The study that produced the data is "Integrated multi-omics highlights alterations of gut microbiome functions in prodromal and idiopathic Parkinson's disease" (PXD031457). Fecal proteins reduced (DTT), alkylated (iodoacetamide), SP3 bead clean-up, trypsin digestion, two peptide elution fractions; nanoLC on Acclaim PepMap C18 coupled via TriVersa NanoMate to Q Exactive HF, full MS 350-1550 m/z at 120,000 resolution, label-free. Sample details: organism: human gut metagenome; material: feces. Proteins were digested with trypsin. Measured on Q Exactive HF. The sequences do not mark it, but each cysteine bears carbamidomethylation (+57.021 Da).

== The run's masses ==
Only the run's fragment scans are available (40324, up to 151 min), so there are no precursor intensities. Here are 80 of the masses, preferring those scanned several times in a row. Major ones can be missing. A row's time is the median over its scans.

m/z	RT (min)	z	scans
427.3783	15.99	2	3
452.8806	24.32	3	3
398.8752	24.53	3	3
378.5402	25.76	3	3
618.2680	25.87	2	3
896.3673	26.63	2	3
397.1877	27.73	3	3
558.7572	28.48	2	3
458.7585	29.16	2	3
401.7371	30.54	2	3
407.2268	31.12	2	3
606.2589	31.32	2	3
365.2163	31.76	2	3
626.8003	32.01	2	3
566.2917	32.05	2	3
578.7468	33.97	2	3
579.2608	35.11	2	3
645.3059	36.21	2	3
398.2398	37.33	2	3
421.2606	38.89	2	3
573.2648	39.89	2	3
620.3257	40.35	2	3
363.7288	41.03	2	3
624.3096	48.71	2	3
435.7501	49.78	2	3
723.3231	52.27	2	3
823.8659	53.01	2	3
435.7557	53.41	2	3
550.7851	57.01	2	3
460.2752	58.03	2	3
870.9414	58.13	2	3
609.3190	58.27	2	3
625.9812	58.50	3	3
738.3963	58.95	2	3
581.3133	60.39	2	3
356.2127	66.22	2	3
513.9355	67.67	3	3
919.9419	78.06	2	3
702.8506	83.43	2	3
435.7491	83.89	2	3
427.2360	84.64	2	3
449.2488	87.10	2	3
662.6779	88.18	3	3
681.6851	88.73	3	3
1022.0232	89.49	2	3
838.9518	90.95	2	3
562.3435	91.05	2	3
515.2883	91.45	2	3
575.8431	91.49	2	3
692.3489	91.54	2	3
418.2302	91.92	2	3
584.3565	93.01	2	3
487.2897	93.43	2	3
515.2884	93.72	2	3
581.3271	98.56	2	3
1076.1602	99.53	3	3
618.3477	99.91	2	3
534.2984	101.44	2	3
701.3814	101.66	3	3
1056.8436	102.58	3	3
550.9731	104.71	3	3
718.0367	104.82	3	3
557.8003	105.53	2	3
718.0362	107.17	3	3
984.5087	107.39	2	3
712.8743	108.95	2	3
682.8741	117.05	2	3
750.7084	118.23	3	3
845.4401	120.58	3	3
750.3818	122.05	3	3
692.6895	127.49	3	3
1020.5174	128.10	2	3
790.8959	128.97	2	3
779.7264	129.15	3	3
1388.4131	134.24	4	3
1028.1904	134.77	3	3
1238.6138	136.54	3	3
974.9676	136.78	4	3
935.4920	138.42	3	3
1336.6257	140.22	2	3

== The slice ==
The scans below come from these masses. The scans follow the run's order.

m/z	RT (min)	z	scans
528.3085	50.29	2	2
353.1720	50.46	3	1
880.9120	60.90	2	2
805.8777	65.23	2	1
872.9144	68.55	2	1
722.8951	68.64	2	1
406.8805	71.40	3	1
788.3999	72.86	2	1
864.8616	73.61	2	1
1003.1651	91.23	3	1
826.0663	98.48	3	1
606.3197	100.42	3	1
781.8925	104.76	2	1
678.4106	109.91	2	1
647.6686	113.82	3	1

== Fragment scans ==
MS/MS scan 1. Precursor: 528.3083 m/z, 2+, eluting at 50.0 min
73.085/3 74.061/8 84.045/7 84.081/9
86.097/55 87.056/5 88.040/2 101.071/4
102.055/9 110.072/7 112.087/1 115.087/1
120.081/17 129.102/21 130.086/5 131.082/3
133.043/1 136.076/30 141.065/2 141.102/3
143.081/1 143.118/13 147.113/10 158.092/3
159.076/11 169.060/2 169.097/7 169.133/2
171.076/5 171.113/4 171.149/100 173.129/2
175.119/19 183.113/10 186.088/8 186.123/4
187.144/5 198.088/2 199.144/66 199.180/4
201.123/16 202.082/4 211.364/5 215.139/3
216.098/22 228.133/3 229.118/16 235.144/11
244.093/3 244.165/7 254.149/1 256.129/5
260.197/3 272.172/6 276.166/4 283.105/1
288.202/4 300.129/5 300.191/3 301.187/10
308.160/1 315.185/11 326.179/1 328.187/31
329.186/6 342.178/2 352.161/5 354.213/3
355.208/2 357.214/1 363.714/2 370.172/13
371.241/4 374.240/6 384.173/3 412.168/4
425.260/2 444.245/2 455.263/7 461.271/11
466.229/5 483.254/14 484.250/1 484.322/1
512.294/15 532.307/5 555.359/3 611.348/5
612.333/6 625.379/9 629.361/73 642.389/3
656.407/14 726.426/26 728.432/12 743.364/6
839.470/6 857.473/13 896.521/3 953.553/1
Explained peaks:
m/z 84.045: immonium E-H2O
m/z 84.081: immonium K-NH3
m/z 86.097: immonium L/I
m/z 87.056: immonium N
m/z 102.055: immonium E
m/z 129.102: y1-H2O
m/z 130.086: y1-NH3
m/z 131.082: int AS-CO
m/z 141.065: int AS-H2O
m/z 141.102: int PA-CO
m/z 147.113: y1
m/z 159.076: int AS
m/z 169.097: int PA
m/z 171.149: a2
m/z 199.144: b2
m/z 201.123: int VE-CO
m/z 202.082: int SN
m/z 228.133: int NL
m/z 229.118: int VE
m/z 256.129: int PAS
m/z 260.197: y2
m/z 300.191: a3
m/z 315.185: y6 2+
m/z 328.187: b3
m/z 329.186: b3 13C
m/z 357.214: y3-NH3
m/z 370.172: int PASN
m/z 374.240: y3
m/z 444.245: y4-NH3
m/z 461.271: y4
m/z 483.254: int PASNL
m/z 484.250: int PASNL 13C
m/z 532.307: y5
m/z 611.348: y6-H2O
m/z 612.333: y6-NH3
m/z 629.361: y6
m/z 728.432: y7
m/z 839.470: y8-H2O
m/z 857.473: y8
Possible peptides:
* VVEVPASNLK, probability 99%

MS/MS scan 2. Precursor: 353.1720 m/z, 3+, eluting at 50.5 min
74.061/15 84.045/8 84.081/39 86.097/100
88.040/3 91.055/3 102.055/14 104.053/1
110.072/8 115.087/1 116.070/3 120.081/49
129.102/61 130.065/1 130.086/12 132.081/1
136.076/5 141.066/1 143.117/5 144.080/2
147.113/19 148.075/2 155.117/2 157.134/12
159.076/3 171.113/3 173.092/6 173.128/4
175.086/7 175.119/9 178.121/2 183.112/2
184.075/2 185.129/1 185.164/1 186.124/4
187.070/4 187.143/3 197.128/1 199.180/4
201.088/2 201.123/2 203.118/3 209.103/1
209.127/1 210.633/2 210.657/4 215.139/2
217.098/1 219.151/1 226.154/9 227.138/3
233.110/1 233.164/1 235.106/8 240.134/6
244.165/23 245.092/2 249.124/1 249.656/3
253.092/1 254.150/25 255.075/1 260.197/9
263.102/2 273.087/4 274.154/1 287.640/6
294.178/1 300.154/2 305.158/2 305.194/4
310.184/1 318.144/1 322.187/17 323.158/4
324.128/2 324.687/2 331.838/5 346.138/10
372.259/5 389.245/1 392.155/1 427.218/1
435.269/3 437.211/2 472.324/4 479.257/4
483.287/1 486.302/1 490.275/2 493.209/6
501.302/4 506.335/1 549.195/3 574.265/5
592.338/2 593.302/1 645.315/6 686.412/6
Explained peaks:
m/z 74.061: y1 2+
m/z 84.045: immonium E-H2O
m/z 84.081: immonium K-NH3
m/z 88.040: immonium D
m/z 102.055: immonium E
m/z 104.053: immonium M
m/z 120.081: immonium F
m/z 129.102: y1-H2O
m/z 130.086: y1-NH3
m/z 147.113: y1
m/z 178.121: y3-NH3 2+
m/z 226.154: y2-H2O
m/z 227.138: y2-NH3
m/z 244.165: y2
m/z 324.687: y5 2+
m/z 331.838: parent-CH4SO 3+
m/z 346.138: b3-CH4SO
m/z 372.259: y3
m/z 483.287: y4-H2O
m/z 493.209: b4-CH4SO
m/z 501.302: y4
Possible peptides:
* M[Oxidation]FDFEKPK, probability 99%

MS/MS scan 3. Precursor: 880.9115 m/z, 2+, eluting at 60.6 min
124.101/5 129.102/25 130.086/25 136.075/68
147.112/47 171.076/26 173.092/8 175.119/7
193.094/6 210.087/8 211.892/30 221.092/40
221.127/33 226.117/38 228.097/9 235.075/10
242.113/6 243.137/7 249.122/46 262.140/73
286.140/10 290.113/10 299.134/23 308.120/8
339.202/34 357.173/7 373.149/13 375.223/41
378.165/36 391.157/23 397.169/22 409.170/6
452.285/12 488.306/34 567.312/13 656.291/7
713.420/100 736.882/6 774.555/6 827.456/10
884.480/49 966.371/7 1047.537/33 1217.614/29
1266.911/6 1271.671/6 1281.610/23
Explained peaks:
m/z 129.102: y1-H2O
m/z 130.086: y1-NH3
m/z 136.075: immonium Y
m/z 147.112: y1
m/z 173.092: int TA
m/z 193.094: a2
m/z 221.092: b2
m/z 226.117: int PQ
m/z 235.075: int SM[Oxidation]
m/z 262.140: y2
m/z 290.113: b3-H2O
m/z 308.120: b3
m/z 339.202: int PQL
m/z 375.223: y3
m/z 391.157: b4-H2O
m/z 409.170: b4
m/z 452.285: int PQLI
m/z 488.306: y4
m/z 567.312: int PQLID
m/z 713.420: y6
m/z 827.456: y7
m/z 884.480: y8
m/z 1047.537: y9
m/z 1217.614: y11-CH4SO
m/z 1281.610: y11
Possible peptides:
* YGSTASM[Oxidation]YGNPQLIDK, probability 99%

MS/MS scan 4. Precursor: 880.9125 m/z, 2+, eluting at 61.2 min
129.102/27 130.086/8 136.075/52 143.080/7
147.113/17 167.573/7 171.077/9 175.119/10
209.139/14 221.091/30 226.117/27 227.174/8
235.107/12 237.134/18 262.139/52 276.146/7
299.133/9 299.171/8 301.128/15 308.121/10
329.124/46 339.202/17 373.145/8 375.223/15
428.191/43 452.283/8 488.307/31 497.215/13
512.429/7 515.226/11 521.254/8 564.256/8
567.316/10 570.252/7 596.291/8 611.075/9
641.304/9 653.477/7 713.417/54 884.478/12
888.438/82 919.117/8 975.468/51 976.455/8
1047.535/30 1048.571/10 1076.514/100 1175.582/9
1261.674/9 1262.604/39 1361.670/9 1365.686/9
The same precursor as scan 3. Recurring here: scan 3's b3, y1, y2, y3, y4, y6, y8 and y9.
Explained peaks:
m/z 129.102: y1-H2O
m/z 130.086: y1-NH3
m/z 136.075: immonium Y
m/z 147.113: y1
m/z 221.091: b2
m/z 262.139: y2
m/z 308.121: b3
m/z 339.202: int PQL
m/z 375.223: y3
m/z 452.283: int PQLI
m/z 488.307: y4
m/z 567.316: int PQLID
m/z 641.304: y11 2+
m/z 713.417: y6
m/z 884.478: y8
m/z 1047.535: y9
Possible peptides:
* YGSTASM[Oxidation]YGNPQLIDK, probability 99%

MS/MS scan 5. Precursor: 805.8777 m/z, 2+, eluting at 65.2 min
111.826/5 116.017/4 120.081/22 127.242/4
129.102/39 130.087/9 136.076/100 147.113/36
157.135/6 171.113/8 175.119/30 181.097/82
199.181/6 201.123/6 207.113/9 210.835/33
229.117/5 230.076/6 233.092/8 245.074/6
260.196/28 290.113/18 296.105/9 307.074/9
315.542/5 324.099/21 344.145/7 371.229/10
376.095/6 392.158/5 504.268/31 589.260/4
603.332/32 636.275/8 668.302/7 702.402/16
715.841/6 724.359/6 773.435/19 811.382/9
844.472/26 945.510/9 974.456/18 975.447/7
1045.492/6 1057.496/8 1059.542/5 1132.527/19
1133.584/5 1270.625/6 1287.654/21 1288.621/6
Explained peaks:
m/z 129.102: y1-H2O
m/z 130.087: y1-NH3
m/z 136.076: immonium Y
m/z 147.113: y1
m/z 171.113: int AV
m/z 245.074: int DE
m/z 260.196: y2
m/z 296.105: a2
m/z 324.099: b2
m/z 344.145: int VDE
m/z 371.229: y3-H2O
m/z 504.268: y4
m/z 603.332: y5
m/z 702.402: y6
m/z 715.841: y14-NH3 2+
m/z 773.435: y7
m/z 844.472: y8
m/z 945.510: y9
m/z 1270.625: y13-NH3
m/z 1287.654: y13
Possible peptides:
* YCGGNNTAAVVDEIK, probability 99%

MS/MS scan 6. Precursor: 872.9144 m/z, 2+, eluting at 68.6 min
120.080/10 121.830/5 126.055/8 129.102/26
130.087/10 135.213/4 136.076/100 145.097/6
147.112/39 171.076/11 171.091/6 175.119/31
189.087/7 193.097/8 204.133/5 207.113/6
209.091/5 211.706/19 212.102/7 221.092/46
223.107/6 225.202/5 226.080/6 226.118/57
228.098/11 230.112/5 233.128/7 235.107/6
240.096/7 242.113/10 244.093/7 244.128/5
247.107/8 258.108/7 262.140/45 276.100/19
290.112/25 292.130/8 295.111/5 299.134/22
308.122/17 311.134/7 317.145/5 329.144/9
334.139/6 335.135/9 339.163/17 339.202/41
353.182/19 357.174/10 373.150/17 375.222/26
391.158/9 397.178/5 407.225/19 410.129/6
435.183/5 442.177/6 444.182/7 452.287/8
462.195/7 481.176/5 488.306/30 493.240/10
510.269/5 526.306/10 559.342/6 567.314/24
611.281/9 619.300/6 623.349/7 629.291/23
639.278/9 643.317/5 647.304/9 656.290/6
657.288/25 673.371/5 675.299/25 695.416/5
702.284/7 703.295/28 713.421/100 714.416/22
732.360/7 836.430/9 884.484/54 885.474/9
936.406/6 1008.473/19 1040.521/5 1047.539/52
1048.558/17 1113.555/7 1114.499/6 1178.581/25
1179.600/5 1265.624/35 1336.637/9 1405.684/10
Against scan 3, the neutral mass is about 15.99 Da lighter. Shared peaks include that scan's b3, y1, y2, y3, y4, y6, y8 and y9. Shifted by that mass: that scan's y11 to 1265.624.
Explained peaks:
m/z 129.102: y1-H2O
m/z 130.087: y1-NH3
m/z 136.076: immonium Y
m/z 147.112: y1
m/z 171.076: int ST-H2O
m/z 189.087: int ST
m/z 193.097: a2
m/z 212.102: int NP
m/z 221.092: b2
m/z 226.118: int PQ
m/z 244.128: y2-H2O
m/z 262.140: y2
m/z 290.112: b3-H2O
m/z 295.111: int MY
m/z 308.122: b3
m/z 317.145: int GSTA
m/z 335.135: int YGN
m/z 339.202: int PQL
m/z 375.222: y3
m/z 391.158: b4-H2O
m/z 397.178: int GNPQ
m/z 452.287: int PQLI
m/z 462.195: b5-H2O
m/z 488.306: y4
m/z 567.314: int PQLID
m/z 695.416: y6-H2O
m/z 713.421: y6
m/z 714.416: y6 13C
m/z 884.484: y8
m/z 885.474: y8 13C
m/z 1047.539: y9
m/z 1048.558: y9 13C
m/z 1178.581: y10
m/z 1179.600: y10 13C
m/z 1265.624: y11
m/z 1336.637: y12
Possible peptides:
* YGSTASMYGNPQLIDK, probability 99%

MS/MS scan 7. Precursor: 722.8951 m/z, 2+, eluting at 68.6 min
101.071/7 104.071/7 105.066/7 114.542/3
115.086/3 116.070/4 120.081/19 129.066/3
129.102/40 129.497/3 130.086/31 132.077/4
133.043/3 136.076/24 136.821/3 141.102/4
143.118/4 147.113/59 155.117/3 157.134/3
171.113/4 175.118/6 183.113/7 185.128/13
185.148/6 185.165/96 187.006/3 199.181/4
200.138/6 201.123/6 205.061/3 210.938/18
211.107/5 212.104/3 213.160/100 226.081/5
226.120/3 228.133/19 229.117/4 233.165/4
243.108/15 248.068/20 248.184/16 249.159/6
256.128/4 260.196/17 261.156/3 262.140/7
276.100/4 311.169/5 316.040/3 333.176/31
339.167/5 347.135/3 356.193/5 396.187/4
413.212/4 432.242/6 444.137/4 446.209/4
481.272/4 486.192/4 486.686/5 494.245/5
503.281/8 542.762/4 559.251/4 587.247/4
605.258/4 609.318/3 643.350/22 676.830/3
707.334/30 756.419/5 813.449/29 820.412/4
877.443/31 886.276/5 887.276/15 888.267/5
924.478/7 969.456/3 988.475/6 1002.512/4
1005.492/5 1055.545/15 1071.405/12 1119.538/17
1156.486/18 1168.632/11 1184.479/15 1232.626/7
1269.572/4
Explained peaks:
m/z 101.071: immonium Q
m/z 129.102: y1-H2O
m/z 130.086: y1-NH3
m/z 143.118: int GL-CO
m/z 147.113: y1
m/z 171.113: int GL
m/z 185.165: a2
m/z 200.138: int IN-CO
m/z 205.061: int GM[Oxidation]
m/z 213.160: b2
m/z 228.133: int IN
m/z 243.108: int NQ
m/z 262.140: y2
m/z 276.100: int GM[Oxidation]A
m/z 333.176: y3
m/z 356.193: int INQ
m/z 413.212: int INQG
m/z 432.242: y4
m/z 494.245: y10-H2O 2+
m/z 503.281: y5
m/z 707.334: y7
m/z 756.419: y8-CH4SO
m/z 813.449: y9-CH4SO
m/z 820.412: y8
m/z 877.443: y9
m/z 924.478: b9-H2O
m/z 988.475: y10-NH3
m/z 1005.492: y10
m/z 1055.545: y11-CH4SO
m/z 1119.538: y11
m/z 1168.632: y12-CH4SO
m/z 1232.626: y12
Possible peptides:
* IVINQGLGM[Oxidation]AVADK, probability 99%

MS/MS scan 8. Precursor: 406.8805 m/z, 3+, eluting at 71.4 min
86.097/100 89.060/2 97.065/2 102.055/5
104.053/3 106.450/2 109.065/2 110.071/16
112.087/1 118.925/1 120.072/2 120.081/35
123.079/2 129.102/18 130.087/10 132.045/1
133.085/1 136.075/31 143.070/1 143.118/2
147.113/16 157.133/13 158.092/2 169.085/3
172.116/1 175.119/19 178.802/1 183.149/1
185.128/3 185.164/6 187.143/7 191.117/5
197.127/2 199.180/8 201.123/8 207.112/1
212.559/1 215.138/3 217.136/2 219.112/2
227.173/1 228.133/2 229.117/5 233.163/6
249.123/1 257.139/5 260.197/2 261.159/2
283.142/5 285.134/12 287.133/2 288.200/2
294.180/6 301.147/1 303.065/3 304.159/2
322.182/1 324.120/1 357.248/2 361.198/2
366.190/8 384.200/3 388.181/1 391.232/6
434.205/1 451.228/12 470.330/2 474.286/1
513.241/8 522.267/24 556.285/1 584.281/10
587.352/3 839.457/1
Explained peaks:
m/z 86.097: immonium L/I
m/z 102.055: immonium E
m/z 110.071: immonium H
m/z 112.087: immonium R-NH3
m/z 120.081: immonium F
m/z 143.070: b2 2+
m/z 157.133: int AI-CO
m/z 158.092: y1-NH3
m/z 175.119: y1
m/z 185.128: int AI
m/z 191.117: int AF-CO
m/z 201.123: int VE-CO
m/z 219.112: int AF
m/z 229.117: int VE
m/z 257.139: a2
m/z 285.134: b2
m/z 287.133: y2-NH3
m/z 304.159: y2
m/z 361.198: y9 3+
m/z 366.190: b3-H2O
m/z 384.200: b3
m/z 434.205: y3-NH3
m/z 451.228: y3
m/z 513.241: b4
m/z 522.267: y4
m/z 556.285: a5
m/z 584.281: b5
Possible peptides:
* HFVEAIAFER, probability 99%

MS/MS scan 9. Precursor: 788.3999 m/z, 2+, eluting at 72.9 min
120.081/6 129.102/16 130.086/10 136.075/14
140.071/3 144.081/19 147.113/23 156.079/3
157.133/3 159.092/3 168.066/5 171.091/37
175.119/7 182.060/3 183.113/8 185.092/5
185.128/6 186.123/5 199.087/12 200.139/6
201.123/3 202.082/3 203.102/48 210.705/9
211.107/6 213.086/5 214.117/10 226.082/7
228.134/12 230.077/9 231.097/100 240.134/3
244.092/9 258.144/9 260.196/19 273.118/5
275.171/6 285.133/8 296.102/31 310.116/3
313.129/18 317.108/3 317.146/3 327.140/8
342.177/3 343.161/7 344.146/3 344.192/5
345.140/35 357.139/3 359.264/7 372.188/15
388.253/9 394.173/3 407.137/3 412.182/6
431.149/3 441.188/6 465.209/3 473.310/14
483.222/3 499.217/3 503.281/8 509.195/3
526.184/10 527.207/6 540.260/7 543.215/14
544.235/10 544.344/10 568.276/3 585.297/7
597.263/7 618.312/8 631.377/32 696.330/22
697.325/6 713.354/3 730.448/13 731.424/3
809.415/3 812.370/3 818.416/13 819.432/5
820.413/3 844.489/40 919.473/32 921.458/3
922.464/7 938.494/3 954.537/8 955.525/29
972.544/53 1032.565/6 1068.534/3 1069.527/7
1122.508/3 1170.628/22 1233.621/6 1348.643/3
Explained peaks:
m/z 129.102: y1-H2O
m/z 130.086: y1-NH3
m/z 147.113: y1
m/z 200.139: a2
m/z 211.107: b2-NH3
m/z 228.134: b2
m/z 258.144: y2-NH3
m/z 275.171: y2
m/z 343.161: b3
m/z 388.253: y3
m/z 412.182: b4-H2O
m/z 503.281: y4
m/z 527.207: b5-NH3
m/z 544.235: b5
m/z 618.312: y5
m/z 818.416: y7
m/z 819.432: y7 13C
m/z 919.473: y8
m/z 1032.565: y9
m/z 1233.621: y11
m/z 1348.643: y12
Possible peptides:
* INDSNITSLDDLQK, probability 99%

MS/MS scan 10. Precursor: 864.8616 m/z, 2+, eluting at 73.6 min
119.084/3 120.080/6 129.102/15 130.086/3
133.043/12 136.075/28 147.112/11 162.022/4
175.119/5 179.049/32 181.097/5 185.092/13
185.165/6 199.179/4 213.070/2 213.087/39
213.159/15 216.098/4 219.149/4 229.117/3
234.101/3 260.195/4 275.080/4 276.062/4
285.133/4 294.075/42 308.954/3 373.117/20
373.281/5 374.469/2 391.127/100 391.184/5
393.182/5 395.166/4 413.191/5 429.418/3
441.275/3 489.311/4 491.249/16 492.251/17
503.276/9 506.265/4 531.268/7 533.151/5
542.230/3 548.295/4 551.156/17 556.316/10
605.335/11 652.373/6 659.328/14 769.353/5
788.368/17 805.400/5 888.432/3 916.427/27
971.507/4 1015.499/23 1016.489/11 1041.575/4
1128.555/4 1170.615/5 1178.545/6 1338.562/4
Explained peaks:
m/z 120.080: immonium F
m/z 133.043: immonium C(cam)
m/z 136.075: immonium Y
m/z 179.049: y1
m/z 185.092: int PD-CO
m/z 213.087: int PD
m/z 219.149: a2
m/z 276.062: y2-H2O
m/z 285.133: int FH
m/z 294.075: y2
m/z 373.117: y3-H2O
m/z 391.127: y3
m/z 395.166: int HQE
m/z 413.191: int FHQ
m/z 503.276: a4
m/z 531.268: b4
m/z 533.151: y4-H2O
m/z 542.230: int FHQE
m/z 551.156: y4
m/z 659.328: b5
m/z 788.368: b6
m/z 888.432: a7
m/z 916.427: b7
m/z 1015.499: b8
m/z 1016.489: b8 13C
m/z 1178.545: b9
Possible peptides:
* FVFHQEQVYCPDC, probability 99%

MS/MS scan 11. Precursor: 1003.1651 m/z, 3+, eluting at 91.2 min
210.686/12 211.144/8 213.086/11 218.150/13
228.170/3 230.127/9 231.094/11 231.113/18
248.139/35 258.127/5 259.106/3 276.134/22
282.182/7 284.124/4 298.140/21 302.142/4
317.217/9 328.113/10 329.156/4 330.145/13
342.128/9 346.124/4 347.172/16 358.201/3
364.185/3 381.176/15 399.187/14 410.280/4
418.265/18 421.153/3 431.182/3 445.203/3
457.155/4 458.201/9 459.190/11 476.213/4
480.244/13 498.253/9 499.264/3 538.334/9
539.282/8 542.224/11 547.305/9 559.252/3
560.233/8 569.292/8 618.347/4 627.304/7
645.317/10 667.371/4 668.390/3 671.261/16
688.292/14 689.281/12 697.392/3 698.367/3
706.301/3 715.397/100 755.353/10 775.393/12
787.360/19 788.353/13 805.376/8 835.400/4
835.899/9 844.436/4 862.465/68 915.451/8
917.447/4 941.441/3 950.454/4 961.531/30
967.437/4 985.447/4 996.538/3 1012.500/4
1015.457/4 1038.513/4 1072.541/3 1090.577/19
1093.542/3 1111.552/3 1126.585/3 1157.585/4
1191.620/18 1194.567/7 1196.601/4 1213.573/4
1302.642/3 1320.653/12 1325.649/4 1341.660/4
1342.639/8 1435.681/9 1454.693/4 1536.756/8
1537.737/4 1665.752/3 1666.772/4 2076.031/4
Explained peaks:
m/z 211.144: int PL
m/z 213.086: int ET-H2O
m/z 218.150: y2
m/z 228.170: int VK
m/z 231.094: int ET
m/z 248.139: a2
m/z 258.127: b2-H2O
m/z 259.106: b2-NH3
m/z 276.134: b2
m/z 282.182: int PLA
m/z 298.140: int PAE
m/z 317.217: y3
m/z 328.113: int ETD-H2O
m/z 329.156: b3-H2O
m/z 330.145: b3-NH3
m/z 346.124: int ETD
m/z 347.172: b3
m/z 358.201: y7 2+
m/z 399.187: int PAET
m/z 410.280: int KPLA
m/z 418.265: y4
m/z 431.182: int AETE
m/z 445.203: int FPAE
m/z 458.201: b4-H2O
m/z 459.190: b4-NH3
m/z 476.213: b4
m/z 498.253: int PAETV
m/z 499.264: int PAETV 13C
m/z 539.282: int PLAQE
m/z 547.305: y5
m/z 559.252: b5-H2O
m/z 560.233: b5-NH3
m/z 569.292: int PAETVA
m/z 618.347: y6
m/z 688.292: b6-H2O
m/z 689.281: b6-NH3
m/z 697.392: y7-H2O
m/z 698.367: y7-NH3
m/z 706.301: b6
m/z 715.397: y7
m/z 787.360: b7-H2O
m/z 788.353: b7-NH3
m/z 805.376: b7
m/z 835.400: b15-H2O 2+
m/z 835.899: b15-NH3 2+
m/z 862.465: y8
m/z 915.451: b8-H2O
m/z 950.454: b17-H2O 2+
m/z 961.531: y9
m/z 1012.500: b9-H2O
m/z 1015.457: b18-NH3 2+
m/z 1090.577: y10
m/z 1093.542: y20-NH3 2+
m/z 1126.585: b10-NH3
m/z 1191.620: y11
m/z 1302.642: y12-H2O
m/z 1320.653: y12
m/z 1325.649: b12-NH3
m/z 1435.681: y13
m/z 1454.693: b13-NH3
m/z 1536.756: y14
m/z 1537.737: y14 13C
m/z 1665.752: y15
m/z 1666.772: y15 13C
Possible peptides:
* QFAETEVKPLAQETDETEVFPAETVAK, probability 99%

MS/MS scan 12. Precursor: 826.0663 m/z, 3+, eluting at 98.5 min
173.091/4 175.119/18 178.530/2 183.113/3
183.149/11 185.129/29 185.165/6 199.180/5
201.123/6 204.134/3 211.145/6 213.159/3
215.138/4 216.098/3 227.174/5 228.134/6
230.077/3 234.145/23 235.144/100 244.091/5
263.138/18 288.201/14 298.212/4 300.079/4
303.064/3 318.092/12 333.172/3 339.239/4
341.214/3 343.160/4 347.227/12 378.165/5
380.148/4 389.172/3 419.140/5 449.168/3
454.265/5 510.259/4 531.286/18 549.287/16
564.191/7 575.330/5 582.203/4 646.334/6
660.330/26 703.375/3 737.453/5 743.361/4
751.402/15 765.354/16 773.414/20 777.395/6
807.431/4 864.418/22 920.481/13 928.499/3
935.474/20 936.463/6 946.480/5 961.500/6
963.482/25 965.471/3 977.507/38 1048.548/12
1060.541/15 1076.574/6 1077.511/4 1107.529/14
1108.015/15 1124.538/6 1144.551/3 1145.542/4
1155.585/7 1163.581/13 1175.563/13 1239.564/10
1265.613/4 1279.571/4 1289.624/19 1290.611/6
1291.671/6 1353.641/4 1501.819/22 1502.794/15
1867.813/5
Explained peaks:
m/z 234.145: y2
m/z 235.144: a2
m/z 263.138: b2
m/z 300.079: int DSD-H2O
m/z 318.092: int DSD
m/z 339.239: int PIK
m/z 347.227: y3
m/z 378.165: b3
m/z 380.148: int DYT
m/z 419.140: int TDSD
m/z 454.265: int PIKD
m/z 531.286: y5-H2O
m/z 549.287: y5
m/z 646.334: y12 2+
m/z 751.402: y14 2+
m/z 765.354: y7
m/z 935.474: y9
m/z 936.463: y9 13C
m/z 1048.548: y10
m/z 1107.529: y20 2+
m/z 1108.015: y20 2+ 13C
m/z 1145.542: y11-H2O
m/z 1163.581: y11
m/z 1291.671: y12
m/z 1501.819: y14
Possible peptides:
* YVDSDYTMPIKDLGITDSDISK, probability 99%

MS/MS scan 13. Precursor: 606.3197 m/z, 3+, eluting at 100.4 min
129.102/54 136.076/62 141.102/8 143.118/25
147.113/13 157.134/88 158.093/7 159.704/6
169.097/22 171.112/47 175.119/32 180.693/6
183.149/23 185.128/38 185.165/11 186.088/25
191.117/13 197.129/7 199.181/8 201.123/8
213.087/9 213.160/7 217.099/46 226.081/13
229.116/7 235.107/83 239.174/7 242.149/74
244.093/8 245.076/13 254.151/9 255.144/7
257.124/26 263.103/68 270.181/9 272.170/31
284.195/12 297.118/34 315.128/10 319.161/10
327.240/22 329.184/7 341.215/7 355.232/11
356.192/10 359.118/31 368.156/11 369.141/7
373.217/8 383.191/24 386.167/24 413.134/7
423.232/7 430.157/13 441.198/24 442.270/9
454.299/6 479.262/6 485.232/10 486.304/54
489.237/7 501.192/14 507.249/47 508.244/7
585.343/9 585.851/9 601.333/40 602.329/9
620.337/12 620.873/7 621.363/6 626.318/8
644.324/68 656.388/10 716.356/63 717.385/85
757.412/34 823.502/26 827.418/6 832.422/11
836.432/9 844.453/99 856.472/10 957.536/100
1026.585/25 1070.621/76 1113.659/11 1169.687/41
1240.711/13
Explained peaks:
m/z 158.093: y1-NH3
m/z 175.119: y1
m/z 235.107: a2
m/z 242.149: int AAV
m/z 255.144: y2-NH3
m/z 257.124: int NAA
m/z 263.103: b2
m/z 272.170: y2
m/z 284.195: int AVI
m/z 297.118: int ENA-H2O
m/z 315.128: int ENA
m/z 355.232: int AAVI
m/z 356.192: y3-NH3
m/z 359.118: int DEN
m/z 373.217: y3
m/z 386.167: int ENAA
m/z 430.157: int DENA
m/z 479.262: y8 2+
m/z 486.304: y4
m/z 585.343: y10 2+
m/z 585.851: y10 2+ 13C
m/z 601.333: y5
m/z 602.329: y5 13C
m/z 620.873: y11 2+
m/z 656.388: y12 2+
m/z 716.356: y6
m/z 827.418: y7-NH3
m/z 844.453: y7
m/z 957.536: y8
m/z 1070.621: y9
m/z 1169.687: y10
m/z 1240.711: y11
Possible peptides:
* FDENAAVIIKDDLTPR, probability 99%

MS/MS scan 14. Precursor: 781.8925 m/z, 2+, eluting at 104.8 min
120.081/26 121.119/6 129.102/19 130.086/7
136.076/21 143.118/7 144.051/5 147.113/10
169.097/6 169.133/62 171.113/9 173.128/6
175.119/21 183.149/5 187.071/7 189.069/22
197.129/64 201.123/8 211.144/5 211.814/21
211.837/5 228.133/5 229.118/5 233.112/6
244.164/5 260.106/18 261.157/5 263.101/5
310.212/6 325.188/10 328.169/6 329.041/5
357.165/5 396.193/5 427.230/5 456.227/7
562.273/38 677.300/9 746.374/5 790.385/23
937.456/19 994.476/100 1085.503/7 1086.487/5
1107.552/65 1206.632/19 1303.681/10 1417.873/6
Explained peaks:
m/z 120.081: immonium F
m/z 143.118: int IG-CO
m/z 169.097: int AP
m/z 169.133: int PV-CO
m/z 171.113: int IG
m/z 175.119: y1
m/z 189.069: b2
m/z 197.129: int PV
m/z 201.123: int ID-CO
m/z 228.133: int GGI
m/z 229.118: int ID
m/z 260.106: b3
m/z 261.157: int FI
m/z 310.212: int PVI
m/z 325.188: int GAPV
m/z 456.227: b5
m/z 562.273: y5
m/z 677.300: y6
m/z 790.385: y7
m/z 937.456: y8
m/z 994.476: y9
m/z 1107.552: y10
m/z 1206.632: y11
m/z 1303.681: y12
Possible peptides:
* MGAPVIGFIDCGGIR, probability 99%

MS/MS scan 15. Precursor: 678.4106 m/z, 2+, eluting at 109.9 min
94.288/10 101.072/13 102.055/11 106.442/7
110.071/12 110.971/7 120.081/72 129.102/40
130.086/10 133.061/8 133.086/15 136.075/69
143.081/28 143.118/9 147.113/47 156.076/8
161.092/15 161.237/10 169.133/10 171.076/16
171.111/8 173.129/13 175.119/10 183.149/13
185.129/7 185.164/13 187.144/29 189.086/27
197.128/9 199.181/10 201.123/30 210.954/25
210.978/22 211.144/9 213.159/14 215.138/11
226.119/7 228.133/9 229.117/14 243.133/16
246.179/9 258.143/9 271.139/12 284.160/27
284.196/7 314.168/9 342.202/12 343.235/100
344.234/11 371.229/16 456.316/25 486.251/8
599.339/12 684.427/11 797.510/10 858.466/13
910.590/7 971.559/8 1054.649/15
Explained peaks:
m/z 129.102: y1-H2O
m/z 130.086: y1-NH3
m/z 147.113: y1
m/z 161.092: a2
m/z 171.076: b2-H2O
m/z 189.086: b2
m/z 246.179: y2
m/z 258.143: int ISG
m/z 284.160: b3-H2O
m/z 284.196: int GII
m/z 342.202: int ILD
m/z 343.235: y3
m/z 344.234: y3 13C
m/z 371.229: int ISGI
m/z 456.316: y4
m/z 684.427: y6
m/z 797.510: y7
m/z 910.590: y8
m/z 1054.649: y10
Possible peptides:
* STISGIILDIPVK, probability 99%

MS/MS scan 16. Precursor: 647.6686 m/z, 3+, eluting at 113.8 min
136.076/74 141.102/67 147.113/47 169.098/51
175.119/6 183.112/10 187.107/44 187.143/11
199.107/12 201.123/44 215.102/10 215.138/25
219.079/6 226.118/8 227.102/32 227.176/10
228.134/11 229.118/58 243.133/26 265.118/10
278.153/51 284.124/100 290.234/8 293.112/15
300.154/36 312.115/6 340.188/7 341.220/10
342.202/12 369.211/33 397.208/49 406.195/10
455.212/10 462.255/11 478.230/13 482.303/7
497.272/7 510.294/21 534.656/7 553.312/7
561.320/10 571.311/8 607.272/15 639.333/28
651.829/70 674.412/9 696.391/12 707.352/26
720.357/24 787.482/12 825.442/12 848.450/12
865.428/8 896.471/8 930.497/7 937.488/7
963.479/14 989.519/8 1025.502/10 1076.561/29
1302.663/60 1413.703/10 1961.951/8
Explained peaks:
m/z 141.102: a2
m/z 147.113: y1
m/z 169.098: b2
m/z 199.107: int EP-CO
m/z 201.123: int DL-CO
m/z 215.138: int LE-CO
m/z 227.102: int EP
m/z 227.176: int LL
m/z 229.118: int DL
m/z 243.133: int LE
m/z 278.153: y2
m/z 284.124: b3
m/z 300.154: int ADL
m/z 340.188: int LEP
m/z 342.202: int DLL
m/z 369.211: a4
m/z 397.208: b4
m/z 455.212: int PELD
m/z 478.230: y4
m/z 482.303: a5
m/z 510.294: b5
m/z 607.272: y5
m/z 639.333: b6
m/z 651.829: y11 2+
m/z 696.391: int PELDKI
m/z 707.352: y12-H2O 2+
m/z 720.357: y6
m/z 848.450: y7
m/z 865.428: b8
m/z 963.479: y8
m/z 1076.561: y9
m/z 1302.663: y11
m/z 1413.703: y12-H2O
Possible peptides:
* PADLLEPELDKIEAEMK, probability 99%

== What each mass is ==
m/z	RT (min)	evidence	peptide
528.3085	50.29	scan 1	VVEVPASNLK
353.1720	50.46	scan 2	M[Oxidation]FDFEKPK
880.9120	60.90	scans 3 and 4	YGSTASM[Oxidation]YGNPQLIDK
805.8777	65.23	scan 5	YCGGNNTAAVVDEIK
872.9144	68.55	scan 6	YGSTASMYGNPQLIDK
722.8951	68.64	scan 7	IVINQGLGM[Oxidation]AVADK
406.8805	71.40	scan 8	HFVEAIAFER
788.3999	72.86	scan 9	INDSNITSLDDLQK
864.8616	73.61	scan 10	FVFHQEQVYCPDC
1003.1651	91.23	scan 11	QFAETEVKPLAQETDETEVFPAETVAK
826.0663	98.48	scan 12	YVDSDYTMPIKDLGITDSDISK
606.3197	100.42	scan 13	FDENAAVIIKDDLTPR
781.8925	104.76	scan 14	MGAPVIGFIDCGGIR
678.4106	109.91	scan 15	STISGIILDIPVK
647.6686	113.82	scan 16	PADLLEPELDKIEAEMK